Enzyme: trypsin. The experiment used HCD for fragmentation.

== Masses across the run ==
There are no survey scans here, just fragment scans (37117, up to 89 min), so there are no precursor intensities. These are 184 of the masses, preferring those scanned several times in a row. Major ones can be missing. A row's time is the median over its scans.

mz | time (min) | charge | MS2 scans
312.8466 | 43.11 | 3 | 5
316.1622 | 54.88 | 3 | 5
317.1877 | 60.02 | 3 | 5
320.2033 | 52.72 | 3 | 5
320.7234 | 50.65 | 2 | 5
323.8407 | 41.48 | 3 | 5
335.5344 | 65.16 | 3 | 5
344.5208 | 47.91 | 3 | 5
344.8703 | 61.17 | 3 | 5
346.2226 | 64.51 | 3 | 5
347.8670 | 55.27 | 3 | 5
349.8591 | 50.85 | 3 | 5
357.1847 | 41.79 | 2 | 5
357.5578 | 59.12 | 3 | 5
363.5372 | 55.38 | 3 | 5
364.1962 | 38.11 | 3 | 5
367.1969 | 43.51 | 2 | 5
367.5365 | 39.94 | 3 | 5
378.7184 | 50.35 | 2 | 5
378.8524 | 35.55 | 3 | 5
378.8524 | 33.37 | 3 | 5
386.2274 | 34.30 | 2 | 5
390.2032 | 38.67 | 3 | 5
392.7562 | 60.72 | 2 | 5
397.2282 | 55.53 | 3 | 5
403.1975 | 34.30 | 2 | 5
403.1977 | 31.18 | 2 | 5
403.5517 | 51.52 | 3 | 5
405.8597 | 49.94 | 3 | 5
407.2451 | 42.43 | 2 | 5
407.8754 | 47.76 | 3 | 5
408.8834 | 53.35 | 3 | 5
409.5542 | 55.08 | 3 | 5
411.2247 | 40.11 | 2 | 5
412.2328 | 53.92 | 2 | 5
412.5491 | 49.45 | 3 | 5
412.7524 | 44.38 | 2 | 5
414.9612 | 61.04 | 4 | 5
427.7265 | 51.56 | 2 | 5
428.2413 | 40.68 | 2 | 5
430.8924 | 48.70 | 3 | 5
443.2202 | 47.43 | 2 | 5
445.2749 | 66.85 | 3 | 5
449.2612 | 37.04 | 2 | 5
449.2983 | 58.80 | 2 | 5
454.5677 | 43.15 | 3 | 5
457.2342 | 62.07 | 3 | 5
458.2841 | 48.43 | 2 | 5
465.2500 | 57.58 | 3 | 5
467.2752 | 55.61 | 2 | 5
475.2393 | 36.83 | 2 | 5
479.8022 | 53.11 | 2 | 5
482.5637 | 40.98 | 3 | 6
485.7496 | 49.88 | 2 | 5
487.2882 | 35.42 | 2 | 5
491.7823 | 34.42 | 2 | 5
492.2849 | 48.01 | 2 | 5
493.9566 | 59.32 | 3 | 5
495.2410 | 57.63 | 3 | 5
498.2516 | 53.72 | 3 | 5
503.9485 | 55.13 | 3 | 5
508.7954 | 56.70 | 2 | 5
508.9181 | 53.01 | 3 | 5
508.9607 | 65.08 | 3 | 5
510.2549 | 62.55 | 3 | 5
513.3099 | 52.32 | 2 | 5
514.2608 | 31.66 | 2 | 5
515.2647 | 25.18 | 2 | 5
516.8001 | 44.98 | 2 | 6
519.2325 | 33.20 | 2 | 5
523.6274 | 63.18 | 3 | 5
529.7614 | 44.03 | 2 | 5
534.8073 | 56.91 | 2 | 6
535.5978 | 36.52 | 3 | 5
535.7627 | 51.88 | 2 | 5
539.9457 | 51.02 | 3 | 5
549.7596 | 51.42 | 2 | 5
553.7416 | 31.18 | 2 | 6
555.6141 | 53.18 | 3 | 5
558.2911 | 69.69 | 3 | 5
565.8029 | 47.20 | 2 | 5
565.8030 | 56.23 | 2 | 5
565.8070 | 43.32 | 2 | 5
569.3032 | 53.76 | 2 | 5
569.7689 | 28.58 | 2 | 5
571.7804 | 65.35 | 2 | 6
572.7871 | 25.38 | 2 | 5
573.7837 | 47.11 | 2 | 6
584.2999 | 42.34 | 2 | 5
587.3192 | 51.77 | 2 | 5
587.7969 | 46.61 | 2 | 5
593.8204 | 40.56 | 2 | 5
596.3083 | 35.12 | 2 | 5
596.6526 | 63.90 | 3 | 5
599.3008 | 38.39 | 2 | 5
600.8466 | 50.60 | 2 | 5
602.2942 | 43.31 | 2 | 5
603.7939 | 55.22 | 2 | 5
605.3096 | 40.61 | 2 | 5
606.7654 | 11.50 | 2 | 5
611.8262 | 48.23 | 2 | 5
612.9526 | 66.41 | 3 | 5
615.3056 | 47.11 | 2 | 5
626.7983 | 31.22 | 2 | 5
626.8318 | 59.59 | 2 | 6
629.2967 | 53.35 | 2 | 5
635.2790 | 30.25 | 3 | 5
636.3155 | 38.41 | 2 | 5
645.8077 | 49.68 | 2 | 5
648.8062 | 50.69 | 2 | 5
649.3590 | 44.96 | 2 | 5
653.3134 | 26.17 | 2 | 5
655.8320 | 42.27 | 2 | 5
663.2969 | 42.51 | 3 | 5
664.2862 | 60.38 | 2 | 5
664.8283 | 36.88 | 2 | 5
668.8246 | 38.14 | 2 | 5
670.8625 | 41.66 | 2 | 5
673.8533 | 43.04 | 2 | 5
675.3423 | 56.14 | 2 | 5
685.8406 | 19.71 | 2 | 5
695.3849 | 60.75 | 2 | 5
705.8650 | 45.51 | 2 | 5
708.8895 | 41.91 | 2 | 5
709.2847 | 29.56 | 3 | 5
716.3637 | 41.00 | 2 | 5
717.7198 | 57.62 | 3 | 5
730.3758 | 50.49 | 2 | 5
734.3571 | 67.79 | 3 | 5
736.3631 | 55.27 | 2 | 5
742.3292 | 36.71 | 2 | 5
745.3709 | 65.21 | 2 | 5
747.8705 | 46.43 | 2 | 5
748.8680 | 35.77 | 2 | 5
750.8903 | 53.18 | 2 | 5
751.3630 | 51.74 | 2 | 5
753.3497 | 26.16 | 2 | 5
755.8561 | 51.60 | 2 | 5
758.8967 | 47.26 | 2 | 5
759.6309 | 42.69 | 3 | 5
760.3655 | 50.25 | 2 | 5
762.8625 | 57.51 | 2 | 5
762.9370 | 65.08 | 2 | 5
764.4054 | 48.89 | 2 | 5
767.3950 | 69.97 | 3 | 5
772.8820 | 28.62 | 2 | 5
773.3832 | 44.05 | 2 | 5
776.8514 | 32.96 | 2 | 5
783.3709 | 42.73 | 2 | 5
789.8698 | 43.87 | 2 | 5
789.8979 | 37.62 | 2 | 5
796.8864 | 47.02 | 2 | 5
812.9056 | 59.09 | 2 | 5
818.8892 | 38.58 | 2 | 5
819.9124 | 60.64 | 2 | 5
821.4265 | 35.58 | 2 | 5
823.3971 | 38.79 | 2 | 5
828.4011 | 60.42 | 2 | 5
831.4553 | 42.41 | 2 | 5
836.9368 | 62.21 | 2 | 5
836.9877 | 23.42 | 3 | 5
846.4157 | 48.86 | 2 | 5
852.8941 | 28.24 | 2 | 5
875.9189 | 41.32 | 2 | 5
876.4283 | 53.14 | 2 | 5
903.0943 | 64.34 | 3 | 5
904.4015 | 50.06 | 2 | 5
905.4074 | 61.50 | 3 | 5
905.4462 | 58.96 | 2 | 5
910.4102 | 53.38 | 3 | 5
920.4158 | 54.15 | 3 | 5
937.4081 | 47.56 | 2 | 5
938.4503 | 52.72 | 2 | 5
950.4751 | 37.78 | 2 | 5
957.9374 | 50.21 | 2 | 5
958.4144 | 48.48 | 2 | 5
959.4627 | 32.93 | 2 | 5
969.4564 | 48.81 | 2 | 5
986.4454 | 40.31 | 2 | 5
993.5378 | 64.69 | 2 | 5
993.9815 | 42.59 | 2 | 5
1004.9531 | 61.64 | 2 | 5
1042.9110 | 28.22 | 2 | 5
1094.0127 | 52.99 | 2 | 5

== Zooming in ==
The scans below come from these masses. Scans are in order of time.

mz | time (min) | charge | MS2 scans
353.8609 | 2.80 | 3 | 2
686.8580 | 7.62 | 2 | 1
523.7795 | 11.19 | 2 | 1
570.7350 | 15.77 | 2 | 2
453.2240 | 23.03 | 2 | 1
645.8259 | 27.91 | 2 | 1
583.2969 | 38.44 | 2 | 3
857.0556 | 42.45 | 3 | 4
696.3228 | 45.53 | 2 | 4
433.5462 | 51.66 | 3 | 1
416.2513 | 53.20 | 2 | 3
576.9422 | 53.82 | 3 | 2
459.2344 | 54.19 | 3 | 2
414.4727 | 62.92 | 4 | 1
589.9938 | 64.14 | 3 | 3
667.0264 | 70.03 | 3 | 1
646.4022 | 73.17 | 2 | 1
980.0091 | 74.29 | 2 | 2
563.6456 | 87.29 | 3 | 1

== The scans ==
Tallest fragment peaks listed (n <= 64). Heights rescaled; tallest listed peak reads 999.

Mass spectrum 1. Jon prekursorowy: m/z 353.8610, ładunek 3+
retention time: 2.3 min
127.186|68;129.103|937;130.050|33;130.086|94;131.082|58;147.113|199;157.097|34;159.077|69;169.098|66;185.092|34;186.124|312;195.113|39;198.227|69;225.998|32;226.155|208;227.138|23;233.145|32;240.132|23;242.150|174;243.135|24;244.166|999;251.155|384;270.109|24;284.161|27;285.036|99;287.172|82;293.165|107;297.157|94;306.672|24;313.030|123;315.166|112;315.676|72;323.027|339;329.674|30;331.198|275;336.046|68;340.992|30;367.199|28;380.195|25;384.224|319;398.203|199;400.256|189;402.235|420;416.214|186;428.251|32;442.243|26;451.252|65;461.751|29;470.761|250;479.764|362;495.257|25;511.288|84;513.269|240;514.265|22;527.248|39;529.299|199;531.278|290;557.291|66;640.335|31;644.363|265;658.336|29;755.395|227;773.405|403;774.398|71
Peptide call: TAEKVEASPK (very strong, 99%)
Fragment matches:
y2: 244.17
y1-H2O: 129.10
y4: 402.24
y9++: 479.76
y4-H2O: 384.22
y5: 531.28
y3: 331.20
y9-H2O++: 470.76
y5-H2O: 513.27
y2-H2O: 226.16
b5: 529.30
y1: 147.11
y1-NH3: 130.09
b5-H2O: 511.29
y6++: 315.68
int AS: 159.08
int AS-CO: 131.08
int SP: 185.09
y3-H2O++: 157.10
int AEKV: 428.25
b6-H2O: 640.34
b6++: 329.67
b6: 658.34
y6-H2O++: 306.67
y2-NH3: 227.14

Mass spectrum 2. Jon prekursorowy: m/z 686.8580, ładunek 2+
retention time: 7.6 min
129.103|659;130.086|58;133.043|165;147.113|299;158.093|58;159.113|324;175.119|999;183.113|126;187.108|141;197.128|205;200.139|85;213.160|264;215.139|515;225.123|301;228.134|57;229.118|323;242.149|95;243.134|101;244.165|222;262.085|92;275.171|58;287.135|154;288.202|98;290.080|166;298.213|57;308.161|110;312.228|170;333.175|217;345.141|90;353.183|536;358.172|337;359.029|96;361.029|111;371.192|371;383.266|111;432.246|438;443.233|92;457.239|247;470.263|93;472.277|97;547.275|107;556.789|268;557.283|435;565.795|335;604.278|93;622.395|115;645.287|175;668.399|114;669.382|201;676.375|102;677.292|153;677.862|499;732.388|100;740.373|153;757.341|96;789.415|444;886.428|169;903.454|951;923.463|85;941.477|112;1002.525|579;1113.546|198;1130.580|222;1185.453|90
Peptide call: EIQVNGGKDVGEK (very strong, 99%)
Fragment matches:
y9: 903.45
y1-H2O: 129.10
y10: 1002.53
b3-H2O: 353.18
a2: 215.14
y8: 789.42
y4: 432.25
y11-NH3++: 557.28
b3: 371.19
int GGKD: 358.17
y11++: 565.80
b2-H2O: 225.12
y1: 147.11
y11-H2O++: 556.79
y11: 1130.58
y3: 333.18
y11-NH3: 1113.55
y9-NH3: 886.43
b9: 941.48
y5: 547.28
b2: 243.13
y7: 732.39
int IQ: 242.15
b4: 470.26
int QV-CO: 200.14
b9-H2O: 923.46
y1-NH3: 130.09
int QV: 228.13

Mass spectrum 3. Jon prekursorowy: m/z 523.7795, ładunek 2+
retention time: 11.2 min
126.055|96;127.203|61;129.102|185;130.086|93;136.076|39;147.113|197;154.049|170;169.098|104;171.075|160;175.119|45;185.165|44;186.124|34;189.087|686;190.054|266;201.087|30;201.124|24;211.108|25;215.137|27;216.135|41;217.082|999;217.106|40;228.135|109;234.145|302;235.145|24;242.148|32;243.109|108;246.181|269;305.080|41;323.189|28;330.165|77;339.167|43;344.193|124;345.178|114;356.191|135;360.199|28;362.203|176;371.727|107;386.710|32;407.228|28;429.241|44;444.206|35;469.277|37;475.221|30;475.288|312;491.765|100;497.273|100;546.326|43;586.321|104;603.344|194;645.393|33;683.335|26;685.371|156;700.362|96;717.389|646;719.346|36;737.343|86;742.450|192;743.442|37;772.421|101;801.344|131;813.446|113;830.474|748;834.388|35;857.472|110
Peptide call: SELNQLQSK (very strong, 99%)
Fragment matches:
b2: 217.08
y7: 830.47
a2: 189.09
y6: 717.39
y4: 475.29
y2: 234.15
y1: 147.11
y5: 603.34
y1-H2O: 129.10
y3: 362.20
int LNQ: 356.19
y3-H2O: 344.19
y3-NH3: 345.18
y7-NH3: 813.45
int LN: 228.14
int NQ: 243.11
y5-NH3: 586.32
y6-NH3: 700.36
y1-NH3: 130.09
b3: 330.17
y2-H2O: 216.14
int LNQL: 469.28
b4: 444.21
int QL: 242.15
y7-NH3++: 407.23

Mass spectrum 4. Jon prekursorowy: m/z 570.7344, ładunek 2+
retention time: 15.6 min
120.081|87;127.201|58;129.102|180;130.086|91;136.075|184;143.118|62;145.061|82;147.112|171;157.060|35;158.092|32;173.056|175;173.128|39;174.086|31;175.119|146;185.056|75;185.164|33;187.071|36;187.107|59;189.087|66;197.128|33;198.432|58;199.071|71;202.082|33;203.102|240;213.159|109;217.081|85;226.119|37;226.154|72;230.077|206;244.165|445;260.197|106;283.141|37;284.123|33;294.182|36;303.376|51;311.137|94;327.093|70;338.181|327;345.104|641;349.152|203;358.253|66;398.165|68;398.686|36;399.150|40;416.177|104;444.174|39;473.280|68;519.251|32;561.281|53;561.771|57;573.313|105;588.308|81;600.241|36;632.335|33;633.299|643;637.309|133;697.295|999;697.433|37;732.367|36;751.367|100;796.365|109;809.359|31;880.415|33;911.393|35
Peptide call: DDGGVPM[Oxidation]DYR (very strong, 98%)
Fragment matches:
y5: 697.30
y5-CH4SO: 633.30
b4: 345.10
y2: 338.18
int DGG: 230.08
y5++: 349.15
imm Y: 136.08
y1: 175.12
y6: 796.37
a5: 416.18
b4-H2O: 327.09
b5: 444.17
y6++: 398.69
y6-CH4SO: 732.37
y4: 600.24
y1-NH3: 158.09

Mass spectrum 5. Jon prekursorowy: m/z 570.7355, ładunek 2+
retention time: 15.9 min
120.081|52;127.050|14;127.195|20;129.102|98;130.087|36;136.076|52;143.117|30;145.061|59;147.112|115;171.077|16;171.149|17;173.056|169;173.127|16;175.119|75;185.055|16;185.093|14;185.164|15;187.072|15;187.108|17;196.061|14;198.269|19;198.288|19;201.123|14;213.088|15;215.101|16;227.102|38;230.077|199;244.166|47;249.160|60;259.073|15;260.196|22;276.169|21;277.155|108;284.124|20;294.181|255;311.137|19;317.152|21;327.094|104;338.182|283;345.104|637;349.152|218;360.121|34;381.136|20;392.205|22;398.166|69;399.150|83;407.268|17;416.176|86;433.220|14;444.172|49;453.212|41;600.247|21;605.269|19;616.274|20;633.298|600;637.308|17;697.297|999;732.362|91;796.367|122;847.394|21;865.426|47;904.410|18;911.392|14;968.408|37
The same precursor as scan 4 and at about the same time. The peaks in common include that scan's b4, b5, y1, y2, y4, y5, y5++ and y6.
Peptide call: DDGGVPM[Oxidation]DYR (strong, 90%); else DGDGVPM[Oxidation]DYR (very weak, 10%)
The order of two neighbouring residues is in doubt.
Fragment matches, taking the likeliest candidate:
y5: 697.30
b4: 345.10
y5-CH4SO: 633.30
y2: 338.18
y5++: 349.15
int DGG: 230.08
int DG: 173.06
y6: 796.37
b4-H2O: 327.09
y6-CH4SO: 732.36
a5: 416.18
y1: 175.12
int DG-CO: 145.06
imm Y: 136.08
b5: 444.17
y3: 453.21
int PM[Oxidation]D: 360.12
y4: 600.25
y5-CH4SO++: 317.15

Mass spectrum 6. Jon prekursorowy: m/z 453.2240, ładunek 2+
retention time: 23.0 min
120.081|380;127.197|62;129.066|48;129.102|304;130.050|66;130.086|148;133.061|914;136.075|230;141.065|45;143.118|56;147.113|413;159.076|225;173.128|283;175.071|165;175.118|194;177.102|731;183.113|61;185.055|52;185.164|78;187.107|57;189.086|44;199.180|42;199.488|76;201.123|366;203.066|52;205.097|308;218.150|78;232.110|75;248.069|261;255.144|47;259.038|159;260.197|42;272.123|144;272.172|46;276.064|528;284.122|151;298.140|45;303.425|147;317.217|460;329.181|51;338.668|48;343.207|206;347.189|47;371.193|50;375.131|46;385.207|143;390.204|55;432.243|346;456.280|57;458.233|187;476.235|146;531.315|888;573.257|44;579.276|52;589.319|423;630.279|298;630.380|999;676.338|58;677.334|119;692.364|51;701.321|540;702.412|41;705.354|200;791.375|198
Peptide call: DC[Carbamidomethyl]VVDGLK (very strong, 99%)
Fragment matches:
y6: 630.38
y5: 531.32
b2: 276.06
y3: 317.22
y1: 147.11
y4: 432.24
y1-H2O: 129.10
a2: 248.07
y1-NH3: 130.09
int VDG: 272.12
int VDGL: 385.21
int VVDG: 371.19
b3: 375.13
y2: 260.20

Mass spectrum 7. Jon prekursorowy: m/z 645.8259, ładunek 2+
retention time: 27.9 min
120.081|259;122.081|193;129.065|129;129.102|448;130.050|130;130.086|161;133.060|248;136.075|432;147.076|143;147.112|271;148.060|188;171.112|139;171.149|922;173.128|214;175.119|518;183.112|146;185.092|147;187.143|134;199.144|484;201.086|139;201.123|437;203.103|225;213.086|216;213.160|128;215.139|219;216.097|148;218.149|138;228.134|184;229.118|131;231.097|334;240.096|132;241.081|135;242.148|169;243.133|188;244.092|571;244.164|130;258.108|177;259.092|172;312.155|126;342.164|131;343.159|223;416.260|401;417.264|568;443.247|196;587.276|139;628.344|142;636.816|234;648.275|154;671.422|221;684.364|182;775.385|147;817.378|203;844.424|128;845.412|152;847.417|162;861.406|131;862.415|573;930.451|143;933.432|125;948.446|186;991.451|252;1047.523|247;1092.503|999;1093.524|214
Peptide call: VVTESDEAELAK (very strong, 99%)
Fragment matches:
y10: 1092.50
a2: 171.15
y8: 862.42
b2: 199.14
y1-H2O: 129.10
y2-NH3: 201.12
y1: 147.11
y9: 991.45
parent-H2O++: 636.82
y4-NH3: 443.25
y1-NH3: 130.09
y7: 775.39
y2: 218.15

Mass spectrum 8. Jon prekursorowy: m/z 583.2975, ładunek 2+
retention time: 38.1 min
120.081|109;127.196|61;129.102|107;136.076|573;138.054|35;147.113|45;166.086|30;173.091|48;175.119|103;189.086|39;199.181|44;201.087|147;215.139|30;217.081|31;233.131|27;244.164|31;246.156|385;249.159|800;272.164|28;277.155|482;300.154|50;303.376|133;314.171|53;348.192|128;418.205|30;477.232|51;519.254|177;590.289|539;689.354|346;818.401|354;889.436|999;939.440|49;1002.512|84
Peptide call: YLAETGLDQR (strong, 90%)
Fragment matches:
y8: 889.44
a2: 249.16
imm Y: 136.08
b2: 277.16
y7: 818.40
y6: 689.35
int AE: 201.09
b3: 348.19
y1: 175.12
y9: 1002.51
int LAE: 314.17
b4: 477.23
int AE-CO: 173.09
y3: 418.21

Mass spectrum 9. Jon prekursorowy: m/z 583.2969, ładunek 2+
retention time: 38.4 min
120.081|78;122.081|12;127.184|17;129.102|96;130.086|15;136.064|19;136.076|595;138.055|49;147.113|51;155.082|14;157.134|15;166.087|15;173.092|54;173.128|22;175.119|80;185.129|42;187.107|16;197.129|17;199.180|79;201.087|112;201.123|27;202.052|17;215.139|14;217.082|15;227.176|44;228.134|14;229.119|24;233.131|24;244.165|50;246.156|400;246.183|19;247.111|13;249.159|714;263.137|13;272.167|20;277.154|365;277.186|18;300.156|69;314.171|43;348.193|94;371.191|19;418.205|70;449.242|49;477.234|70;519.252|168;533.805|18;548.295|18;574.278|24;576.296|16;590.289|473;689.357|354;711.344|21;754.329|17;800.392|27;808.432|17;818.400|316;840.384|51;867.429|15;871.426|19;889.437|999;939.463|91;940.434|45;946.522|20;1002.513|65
The same precursor as scan 8 and at about the same time. Shared peaks include scan 8's b3, b4, y1, y3, y6, y7, y8 and y9.
Peptide call: YLAETGLDQR (strong, 90%)
Fragment matches:
y8: 889.44
a2: 249.16
imm Y: 136.08
b2: 277.15
y6: 689.36
y7: 818.40
int AE: 201.09
b3: 348.19
y1: 175.12
y3: 418.21
b4: 477.23
y9: 1002.51
int AE-CO: 173.09
a4: 449.24
int LAE: 314.17
int LA: 185.13
int LD-CO: 201.12
y7-H2O: 800.39
int LD: 229.12
y8-H2O: 871.43
int LA-CO: 157.13

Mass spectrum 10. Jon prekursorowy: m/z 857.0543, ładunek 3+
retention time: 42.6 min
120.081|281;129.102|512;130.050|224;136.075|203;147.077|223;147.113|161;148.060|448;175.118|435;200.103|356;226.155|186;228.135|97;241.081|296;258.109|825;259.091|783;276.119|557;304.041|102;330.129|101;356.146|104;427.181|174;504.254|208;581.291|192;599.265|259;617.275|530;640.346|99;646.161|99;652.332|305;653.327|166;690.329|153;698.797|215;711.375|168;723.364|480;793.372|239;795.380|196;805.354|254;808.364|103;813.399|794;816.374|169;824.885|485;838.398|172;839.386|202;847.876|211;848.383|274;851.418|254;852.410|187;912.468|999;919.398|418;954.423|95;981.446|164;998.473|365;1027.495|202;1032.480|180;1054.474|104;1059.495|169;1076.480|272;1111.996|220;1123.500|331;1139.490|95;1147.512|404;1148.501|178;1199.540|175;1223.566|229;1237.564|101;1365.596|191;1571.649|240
Peptide call: KEEETPVVN[Deamidated]GDGGEEPKPEEAAQE (strong, 90%)
Fragment matches:
b8: 912.47
y2-H2O: 258.11
b7: 813.40
y2-NH3: 259.09
y2: 276.12
b5: 617.28
y1: 148.06
y18-H2O++: 919.40
b22++: 1147.51
y9: 998.47
int AQ: 200.10
int PKPEEA: 652.33
b20++: 1076.48
b5-H2O: 599.27
b15: 1571.65
y1-H2O: 130.05
b21++: 1112.00
b9: 1027.50
b7-H2O: 795.38
int PKPEE: 581.29
int PK: 226.16
b11: 1199.54
int PEEA: 427.18
y9-NH3: 981.45
int EEP: 356.15
y3-NH3: 330.13

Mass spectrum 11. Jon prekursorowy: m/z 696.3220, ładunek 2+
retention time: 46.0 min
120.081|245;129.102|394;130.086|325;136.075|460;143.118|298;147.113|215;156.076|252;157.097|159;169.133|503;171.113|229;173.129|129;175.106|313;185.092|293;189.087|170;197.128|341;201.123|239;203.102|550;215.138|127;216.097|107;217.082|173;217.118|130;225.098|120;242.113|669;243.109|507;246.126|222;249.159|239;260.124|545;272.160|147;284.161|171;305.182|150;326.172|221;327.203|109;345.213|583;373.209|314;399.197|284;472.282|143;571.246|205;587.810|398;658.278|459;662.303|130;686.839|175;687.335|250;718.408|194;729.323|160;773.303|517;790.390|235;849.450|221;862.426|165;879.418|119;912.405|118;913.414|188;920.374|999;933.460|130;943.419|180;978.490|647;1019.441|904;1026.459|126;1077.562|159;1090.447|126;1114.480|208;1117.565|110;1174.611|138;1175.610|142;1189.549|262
Peptide call: TTGIVFDSGDGVSH (very strong, 99%)
Fragment matches:
y9: 920.37
y10: 1019.44
b3-H2O: 242.11
a4: 345.21
b2: 203.10
b3: 260.12
y8: 773.30
y2: 243.11
y7: 658.28
int GV-CO: 129.10
b4: 373.21
a2: 175.11
int GI-CO: 143.12
b2-H2O: 185.09
y4: 399.20
y12: 1189.55
y1: 156.08
imm F: 120.08
int GI: 171.11
y6: 571.25
int GV: 157.10
int TGI: 272.16
y2-H2O: 225.10

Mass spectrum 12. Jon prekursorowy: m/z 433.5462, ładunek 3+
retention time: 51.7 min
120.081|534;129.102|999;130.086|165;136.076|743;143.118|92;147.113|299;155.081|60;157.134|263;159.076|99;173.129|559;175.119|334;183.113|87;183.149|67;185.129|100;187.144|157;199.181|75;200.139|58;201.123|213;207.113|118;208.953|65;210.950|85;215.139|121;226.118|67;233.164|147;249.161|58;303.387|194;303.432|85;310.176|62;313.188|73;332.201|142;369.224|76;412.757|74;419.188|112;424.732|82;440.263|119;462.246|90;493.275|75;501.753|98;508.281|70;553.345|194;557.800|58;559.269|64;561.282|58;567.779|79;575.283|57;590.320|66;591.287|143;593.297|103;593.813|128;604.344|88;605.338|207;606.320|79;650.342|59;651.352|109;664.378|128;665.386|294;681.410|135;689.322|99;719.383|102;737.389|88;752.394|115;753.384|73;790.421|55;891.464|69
Peptide call: YNETAKEWTR with an M+1 precursor (strong, 95%)
Fragment matches:
imm Y: 136.08
y1: 175.12
y4: 591.29
y5: 719.38
b6-H2O: 689.32
y8-H2O++: 501.75
y3: 462.25
y9++: 567.78
y7: 891.46
y9-NH3++: 559.27
y6: 790.42

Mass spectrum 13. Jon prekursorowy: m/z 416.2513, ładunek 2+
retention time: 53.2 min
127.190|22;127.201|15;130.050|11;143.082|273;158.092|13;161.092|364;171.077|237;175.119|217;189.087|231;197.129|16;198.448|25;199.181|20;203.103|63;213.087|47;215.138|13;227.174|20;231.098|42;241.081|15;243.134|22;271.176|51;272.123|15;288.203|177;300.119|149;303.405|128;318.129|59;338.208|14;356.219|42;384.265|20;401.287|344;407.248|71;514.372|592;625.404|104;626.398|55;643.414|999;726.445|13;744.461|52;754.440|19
Peptide call: no peptide assigned

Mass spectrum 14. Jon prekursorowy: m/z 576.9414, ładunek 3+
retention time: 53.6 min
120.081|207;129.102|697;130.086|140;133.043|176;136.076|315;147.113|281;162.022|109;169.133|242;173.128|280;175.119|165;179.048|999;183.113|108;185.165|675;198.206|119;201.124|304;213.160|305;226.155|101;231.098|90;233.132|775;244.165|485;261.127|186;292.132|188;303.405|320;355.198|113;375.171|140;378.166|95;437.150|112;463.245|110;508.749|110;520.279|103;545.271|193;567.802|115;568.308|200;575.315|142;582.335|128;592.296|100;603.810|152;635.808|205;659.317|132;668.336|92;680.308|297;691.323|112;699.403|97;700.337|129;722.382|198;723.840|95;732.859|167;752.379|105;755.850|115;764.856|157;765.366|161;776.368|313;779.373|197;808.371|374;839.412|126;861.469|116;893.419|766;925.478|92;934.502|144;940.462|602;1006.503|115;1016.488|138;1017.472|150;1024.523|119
Peptide call: LSEESGEM[Oxidation]KFTEVAR (very strong, 99%)
Fragment matches:
y14++: 808.37
y14-CH4SO++: 776.37
b2: 201.12
a2: 173.13
imm F: 120.08
y11++: 635.81
y6: 722.38
y13-CH4SO++: 732.86
y1: 175.12
y13++: 764.86
y11-CH4SO++: 603.81
y5: 575.32
y12++: 700.34
y13-H2O++: 755.85
y12-H2O++: 691.32
b2-H2O: 183.11
y10++: 592.30
y12-CH4SO++: 668.34
Looks chimeric with: M[Oxidation]INVC[Carbamidomethyl]FEPK (2+, m/z 577.27): y1 147.11, y2 244.17, b2 261.13, b3 375.17, y4 520.28, y5 680.31, y6 779.37, y7 893.42, y8 1006.50

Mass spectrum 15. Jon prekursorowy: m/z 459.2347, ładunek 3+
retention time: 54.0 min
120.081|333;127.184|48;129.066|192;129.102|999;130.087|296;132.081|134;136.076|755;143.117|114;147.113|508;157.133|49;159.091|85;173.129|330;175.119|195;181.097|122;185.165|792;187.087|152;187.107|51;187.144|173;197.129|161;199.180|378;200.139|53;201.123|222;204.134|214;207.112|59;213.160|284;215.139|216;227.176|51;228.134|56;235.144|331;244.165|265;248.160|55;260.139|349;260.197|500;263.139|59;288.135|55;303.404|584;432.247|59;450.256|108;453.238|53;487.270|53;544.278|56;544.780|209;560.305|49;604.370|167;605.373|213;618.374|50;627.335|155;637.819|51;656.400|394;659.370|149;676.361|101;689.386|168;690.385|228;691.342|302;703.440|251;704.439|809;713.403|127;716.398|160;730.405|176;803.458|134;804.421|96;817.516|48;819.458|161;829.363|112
Peptide call: TWDDKAVQGDIK (very strong, 99%)
Fragment matches:
y1-H2O: 129.10
y1: 147.11
y2: 260.20
a2: 260.14
y1-NH3: 130.09
y10++: 544.78
y7: 730.41
y6: 659.37
imm W: 159.09
y4: 432.25
b2: 288.14
parent-H2O+++: 453.24
y9++: 487.27
y11++: 637.82
y5: 560.31

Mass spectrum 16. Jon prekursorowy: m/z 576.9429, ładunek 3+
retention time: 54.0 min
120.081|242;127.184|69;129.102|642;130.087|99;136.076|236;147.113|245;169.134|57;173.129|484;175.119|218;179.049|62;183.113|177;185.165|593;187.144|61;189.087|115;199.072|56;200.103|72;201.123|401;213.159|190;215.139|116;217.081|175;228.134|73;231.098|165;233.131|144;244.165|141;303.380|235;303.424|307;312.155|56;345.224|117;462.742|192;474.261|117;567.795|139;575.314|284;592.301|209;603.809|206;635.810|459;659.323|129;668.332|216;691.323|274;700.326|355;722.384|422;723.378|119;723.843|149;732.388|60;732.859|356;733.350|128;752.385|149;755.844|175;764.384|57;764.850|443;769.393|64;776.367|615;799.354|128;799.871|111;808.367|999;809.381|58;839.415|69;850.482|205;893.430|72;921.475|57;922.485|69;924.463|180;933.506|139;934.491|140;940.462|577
Same precursor as scan 14 and at about the same time. Shared peaks include that scan's b2, y1, y5, y6, y11++, y12++, y13++ and y14++.
Peptide call: LSEESGEM[Oxidation]KFTEVAR (very strong, 99%)
Fragment matches:
y14++: 808.37
y14-CH4SO++: 776.37
a2: 173.13
y11++: 635.81
y13++: 764.85
y6: 722.38
b2: 201.12
y12++: 700.33
y5: 575.31
y12-H2O++: 691.32
imm F: 120.08
y1: 175.12
y12-CH4SO++: 668.33
y11-CH4SO++: 603.81
y7: 850.48
b2-H2O: 183.11
y13-H2O++: 755.84
int SE: 217.08
int TE: 231.10
y14-H2O++: 799.35
y3: 345.22
int SE-CO: 189.09
int SE-H2O: 199.07
b3-H2O: 312.16

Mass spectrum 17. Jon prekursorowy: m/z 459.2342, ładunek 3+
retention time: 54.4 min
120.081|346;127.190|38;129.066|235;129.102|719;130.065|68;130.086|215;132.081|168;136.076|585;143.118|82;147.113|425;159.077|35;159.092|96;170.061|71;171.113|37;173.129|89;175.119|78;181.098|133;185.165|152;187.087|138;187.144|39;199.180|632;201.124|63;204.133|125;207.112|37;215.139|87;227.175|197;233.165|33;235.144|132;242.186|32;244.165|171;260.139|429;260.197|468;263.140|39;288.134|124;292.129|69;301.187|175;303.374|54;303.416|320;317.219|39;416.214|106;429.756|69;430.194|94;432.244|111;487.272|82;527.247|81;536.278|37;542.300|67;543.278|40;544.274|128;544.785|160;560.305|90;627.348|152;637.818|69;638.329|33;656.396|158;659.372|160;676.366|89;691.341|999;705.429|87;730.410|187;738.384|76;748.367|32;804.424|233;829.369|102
The same precursor as scan 15 and at about the same time. Shared peaks include scan 15's y2, y4, y5, y6, y7, y9++, y10++ and y11++.
Peptide call: TWDDKAVQGDIK (very strong, 99%)
Fragment matches:
y1-H2O: 129.10
y2: 260.20
a2: 260.14
y1: 147.11
y1-NH3: 130.09
y7: 730.41
y6: 659.37
y10++: 544.79
b2: 288.13
y4: 432.24
imm W: 159.09
int DDKA: 430.19
y5: 560.31
y9++: 487.27
y8++: 429.76
y11++: 637.82
y5-H2O: 542.30
y5-NH3: 543.28
y2-H2O: 242.19
Looks chimeric with: LLFQDGPK (2+, m/z 459.26): b2 227.18, y2 244.17, y3 301.19, y4 416.21, y5 544.27, y6 691.34, y7 804.42

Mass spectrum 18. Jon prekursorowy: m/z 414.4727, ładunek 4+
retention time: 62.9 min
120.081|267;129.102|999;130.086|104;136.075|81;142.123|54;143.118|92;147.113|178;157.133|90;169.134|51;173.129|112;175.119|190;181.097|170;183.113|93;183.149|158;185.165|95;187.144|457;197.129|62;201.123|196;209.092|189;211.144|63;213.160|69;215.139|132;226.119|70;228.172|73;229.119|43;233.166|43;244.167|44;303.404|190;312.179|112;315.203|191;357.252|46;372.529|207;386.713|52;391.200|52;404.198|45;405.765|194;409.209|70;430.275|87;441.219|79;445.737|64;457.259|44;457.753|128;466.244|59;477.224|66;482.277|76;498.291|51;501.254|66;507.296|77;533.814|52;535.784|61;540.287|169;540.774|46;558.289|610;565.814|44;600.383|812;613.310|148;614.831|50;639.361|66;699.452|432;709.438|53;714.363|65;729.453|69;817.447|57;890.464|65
Peptide call: EPVTLPQNHVVEHR (very strong, 99%)
Fragment matches:
b10++: 558.29
y9+++: 372.53
y1: 175.12
b2-H2O: 209.09
y4: 540.29
y2: 312.18
y3: 441.22
b4-H2O: 409.21
y5: 639.36
int PQNH: 477.22
y8-NH3++: 501.25
y7: 890.46
y7++: 445.74
y10++: 614.83

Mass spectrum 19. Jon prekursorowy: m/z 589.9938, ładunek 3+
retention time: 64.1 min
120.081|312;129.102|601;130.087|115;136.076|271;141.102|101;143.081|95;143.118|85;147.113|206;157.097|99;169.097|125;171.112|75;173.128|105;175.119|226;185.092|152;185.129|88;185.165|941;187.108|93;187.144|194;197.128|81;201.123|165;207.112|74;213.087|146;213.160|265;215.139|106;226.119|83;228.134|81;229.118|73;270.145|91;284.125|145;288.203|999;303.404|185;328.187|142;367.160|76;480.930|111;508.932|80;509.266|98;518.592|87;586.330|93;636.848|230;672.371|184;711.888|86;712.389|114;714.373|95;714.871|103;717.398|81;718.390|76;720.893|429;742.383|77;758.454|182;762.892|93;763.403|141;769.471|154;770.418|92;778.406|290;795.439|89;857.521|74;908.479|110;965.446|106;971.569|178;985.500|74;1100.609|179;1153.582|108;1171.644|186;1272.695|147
Peptide call: VIDPATAENVNLKDIR (very strong, 99%)
Fragment matches:
y2: 288.20
a2: 185.17
y13++: 720.89
y14++: 778.41
b2: 213.16
y11++: 636.85
y1: 175.12
y10: 1171.64
y12++: 672.37
y6: 758.45
y9: 1100.61
y8: 971.57
int ID-CO: 201.12
int DP-CO: 185.09
y11: 1272.70
int DP: 213.09
int DPA: 284.13
b3: 328.19
int PA: 169.10
y13-NH3++: 712.39
y13+++: 480.93
int PA-CO: 141.10
y10++: 586.33
int PAT: 270.15
y13-H2O++: 711.89
int NL: 228.13
y7: 857.52
int ID: 229.12

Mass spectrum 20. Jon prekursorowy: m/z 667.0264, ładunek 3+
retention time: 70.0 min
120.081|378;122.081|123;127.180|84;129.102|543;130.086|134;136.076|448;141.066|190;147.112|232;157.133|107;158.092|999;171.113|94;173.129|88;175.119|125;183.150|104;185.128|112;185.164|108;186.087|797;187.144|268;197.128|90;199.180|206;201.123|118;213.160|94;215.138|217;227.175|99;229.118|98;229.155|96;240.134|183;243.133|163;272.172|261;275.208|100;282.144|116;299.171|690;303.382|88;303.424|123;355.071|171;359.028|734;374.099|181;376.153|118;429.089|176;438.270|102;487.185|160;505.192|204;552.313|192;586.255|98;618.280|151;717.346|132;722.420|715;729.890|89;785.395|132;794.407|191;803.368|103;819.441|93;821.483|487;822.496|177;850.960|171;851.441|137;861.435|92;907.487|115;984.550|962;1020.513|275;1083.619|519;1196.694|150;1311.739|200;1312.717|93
Peptide call: NAIIEM[Oxidation]DLVYVGINYKK (very strong, 99%)
Fragment matches:
a2: 158.09
y8: 984.55
b2: 186.09
y6: 722.42
b3: 299.17
y1-H2O: 129.10
y9: 1083.62
y7: 821.48
imm Y: 136.08
y1: 147.11
int IE-CO: 215.14
int II-CO: 199.18
int IEM[Oxidation]D: 505.19
y11: 1311.74
y4: 552.31
y13++: 794.41
int IE: 243.13
y10: 1196.69
y1-NH3: 130.09
y13-H2O++: 785.40
int M[Oxidation]DL: 376.15
int DL-CO: 201.12
b3-NH3: 282.14
y15++: 907.49
int AI: 185.13
int LV-CO: 185.16
int AI-CO: 157.13
b7: 803.37
y3: 438.27
y2: 275.21
int II: 227.18
int DL: 229.12
int GI: 171.11
int LV: 213.16
y12++: 729.89

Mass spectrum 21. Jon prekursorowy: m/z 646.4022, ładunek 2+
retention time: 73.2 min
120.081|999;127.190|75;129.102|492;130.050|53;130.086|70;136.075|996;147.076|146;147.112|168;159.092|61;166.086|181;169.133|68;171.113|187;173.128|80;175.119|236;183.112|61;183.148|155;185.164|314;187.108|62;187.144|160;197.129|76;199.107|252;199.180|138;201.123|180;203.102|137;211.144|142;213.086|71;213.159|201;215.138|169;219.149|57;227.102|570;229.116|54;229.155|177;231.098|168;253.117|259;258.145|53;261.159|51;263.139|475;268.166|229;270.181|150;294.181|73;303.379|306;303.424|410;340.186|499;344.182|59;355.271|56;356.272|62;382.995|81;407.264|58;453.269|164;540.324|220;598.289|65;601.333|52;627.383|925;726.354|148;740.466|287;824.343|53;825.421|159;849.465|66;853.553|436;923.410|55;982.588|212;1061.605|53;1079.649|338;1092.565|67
Peptide call: VLPEIIPILER (strong, 90%)
Fragment matches:
y5: 627.38
int LPE: 340.19
y7: 853.55
y9: 1079.65
a2: 185.16
y6: 740.47
y1: 175.12
y9++: 540.32
y8: 982.59
b2: 213.16
int LPEI: 453.27

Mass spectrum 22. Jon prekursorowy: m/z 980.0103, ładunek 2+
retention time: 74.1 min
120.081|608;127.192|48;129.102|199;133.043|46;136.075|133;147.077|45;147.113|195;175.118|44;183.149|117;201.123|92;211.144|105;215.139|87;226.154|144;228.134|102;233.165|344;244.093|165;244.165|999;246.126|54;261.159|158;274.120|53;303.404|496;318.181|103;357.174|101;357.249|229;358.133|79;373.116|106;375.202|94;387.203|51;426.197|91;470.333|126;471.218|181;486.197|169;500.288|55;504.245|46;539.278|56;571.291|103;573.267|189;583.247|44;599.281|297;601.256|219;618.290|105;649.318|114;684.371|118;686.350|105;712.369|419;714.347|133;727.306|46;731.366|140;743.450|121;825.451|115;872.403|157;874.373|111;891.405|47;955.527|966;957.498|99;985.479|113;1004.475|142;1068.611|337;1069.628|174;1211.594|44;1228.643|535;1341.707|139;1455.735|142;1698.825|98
Peptide call: FLGGENLC[Carbamidomethyl]LPDC[Carbamidomethyl]ILLPK (very strong, 99%)
Fragment matches:
y2: 244.17
y8: 955.53
imm F: 120.08
y10: 1228.64
int PDC[Carbamidomethyl]ILL: 712.37
a2: 233.17
y9: 1068.61
int PDC[Carbamidomethyl]IL: 599.28
y3: 357.25
b6-NH3: 601.26
y1-H2O: 129.10
y1: 147.11
int EN: 244.09
b2: 261.16
y2-H2O: 226.15
b7: 731.37
b7-NH3: 714.35
y4: 470.33
y6: 743.45
int LP-CO: 183.15
b8-NH3: 874.37
int PDC[Carbamidomethyl]: 373.12
b6: 618.29
int LP: 211.14
b3: 318.18
int NL: 228.13
int ENL: 357.17
b4: 375.20
int GGEN: 358.13
int C[Carbamidomethyl]ILL: 500.29
int LC[Carbamidomethyl]-CO: 246.13
int LC[Carbamidomethyl]: 274.12
int LC[Carbamidomethyl]L: 387.20
b8: 891.41
b5: 504.25
imm C(cam): 133.04

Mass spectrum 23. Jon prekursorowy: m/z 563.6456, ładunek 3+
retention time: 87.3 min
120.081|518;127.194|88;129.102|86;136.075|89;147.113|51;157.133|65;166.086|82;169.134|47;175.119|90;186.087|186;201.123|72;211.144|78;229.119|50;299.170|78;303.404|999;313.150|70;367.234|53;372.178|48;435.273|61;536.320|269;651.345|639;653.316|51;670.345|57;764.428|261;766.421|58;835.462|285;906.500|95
Peptide call: ANLIEELAALDTFLR (very strong, 99%)
Fragment matches:
y5: 651.35
imm F: 120.08
y7: 835.46
y4: 536.32
y6: 764.43
b2: 186.09
y8: 906.50
y1: 175.12
b3: 299.17
int LD-CO: 201.12
y3: 435.27
b6: 670.35
b6-NH3: 653.32
int LD: 229.12
int IEE: 372.18

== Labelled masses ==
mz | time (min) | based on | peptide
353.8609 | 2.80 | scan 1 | TAEKVEASPK
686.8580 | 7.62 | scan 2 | EIQVNGGKDVGEK
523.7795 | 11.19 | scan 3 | SELNQLQSK
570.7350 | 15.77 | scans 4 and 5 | DDGGVPM[Oxidation]DYR
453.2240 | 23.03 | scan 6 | DC[Carbamidomethyl]VVDGLK
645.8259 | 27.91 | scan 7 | VVTESDEAELAK
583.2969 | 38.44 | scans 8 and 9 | YLAETGLDQR
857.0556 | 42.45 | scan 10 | KEEETPVVN[Deamidated]GDGGEEPKPEEAAQE
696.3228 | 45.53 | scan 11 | TTGIVFDSGDGVSH
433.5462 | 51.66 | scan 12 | YNETAKEWTR with an M+1 precursor
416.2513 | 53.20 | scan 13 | not assigned
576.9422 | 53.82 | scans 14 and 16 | LSEESGEM[Oxidation]KFTEVAR
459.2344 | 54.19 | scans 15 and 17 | TWDDKAVQGDIK
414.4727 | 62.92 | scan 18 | EPVTLPQNHVVEHR
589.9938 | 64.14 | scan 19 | VIDPATAENVNLKDIR
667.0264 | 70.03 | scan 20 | NAIIEM[Oxidation]DLVYVGINYKK
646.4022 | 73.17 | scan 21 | VLPEIIPILER
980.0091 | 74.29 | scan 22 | FLGGENLC[Carbamidomethyl]LPDC[Carbamidomethyl]ILLPK
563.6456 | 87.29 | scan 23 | ANLIEELAALDTFLR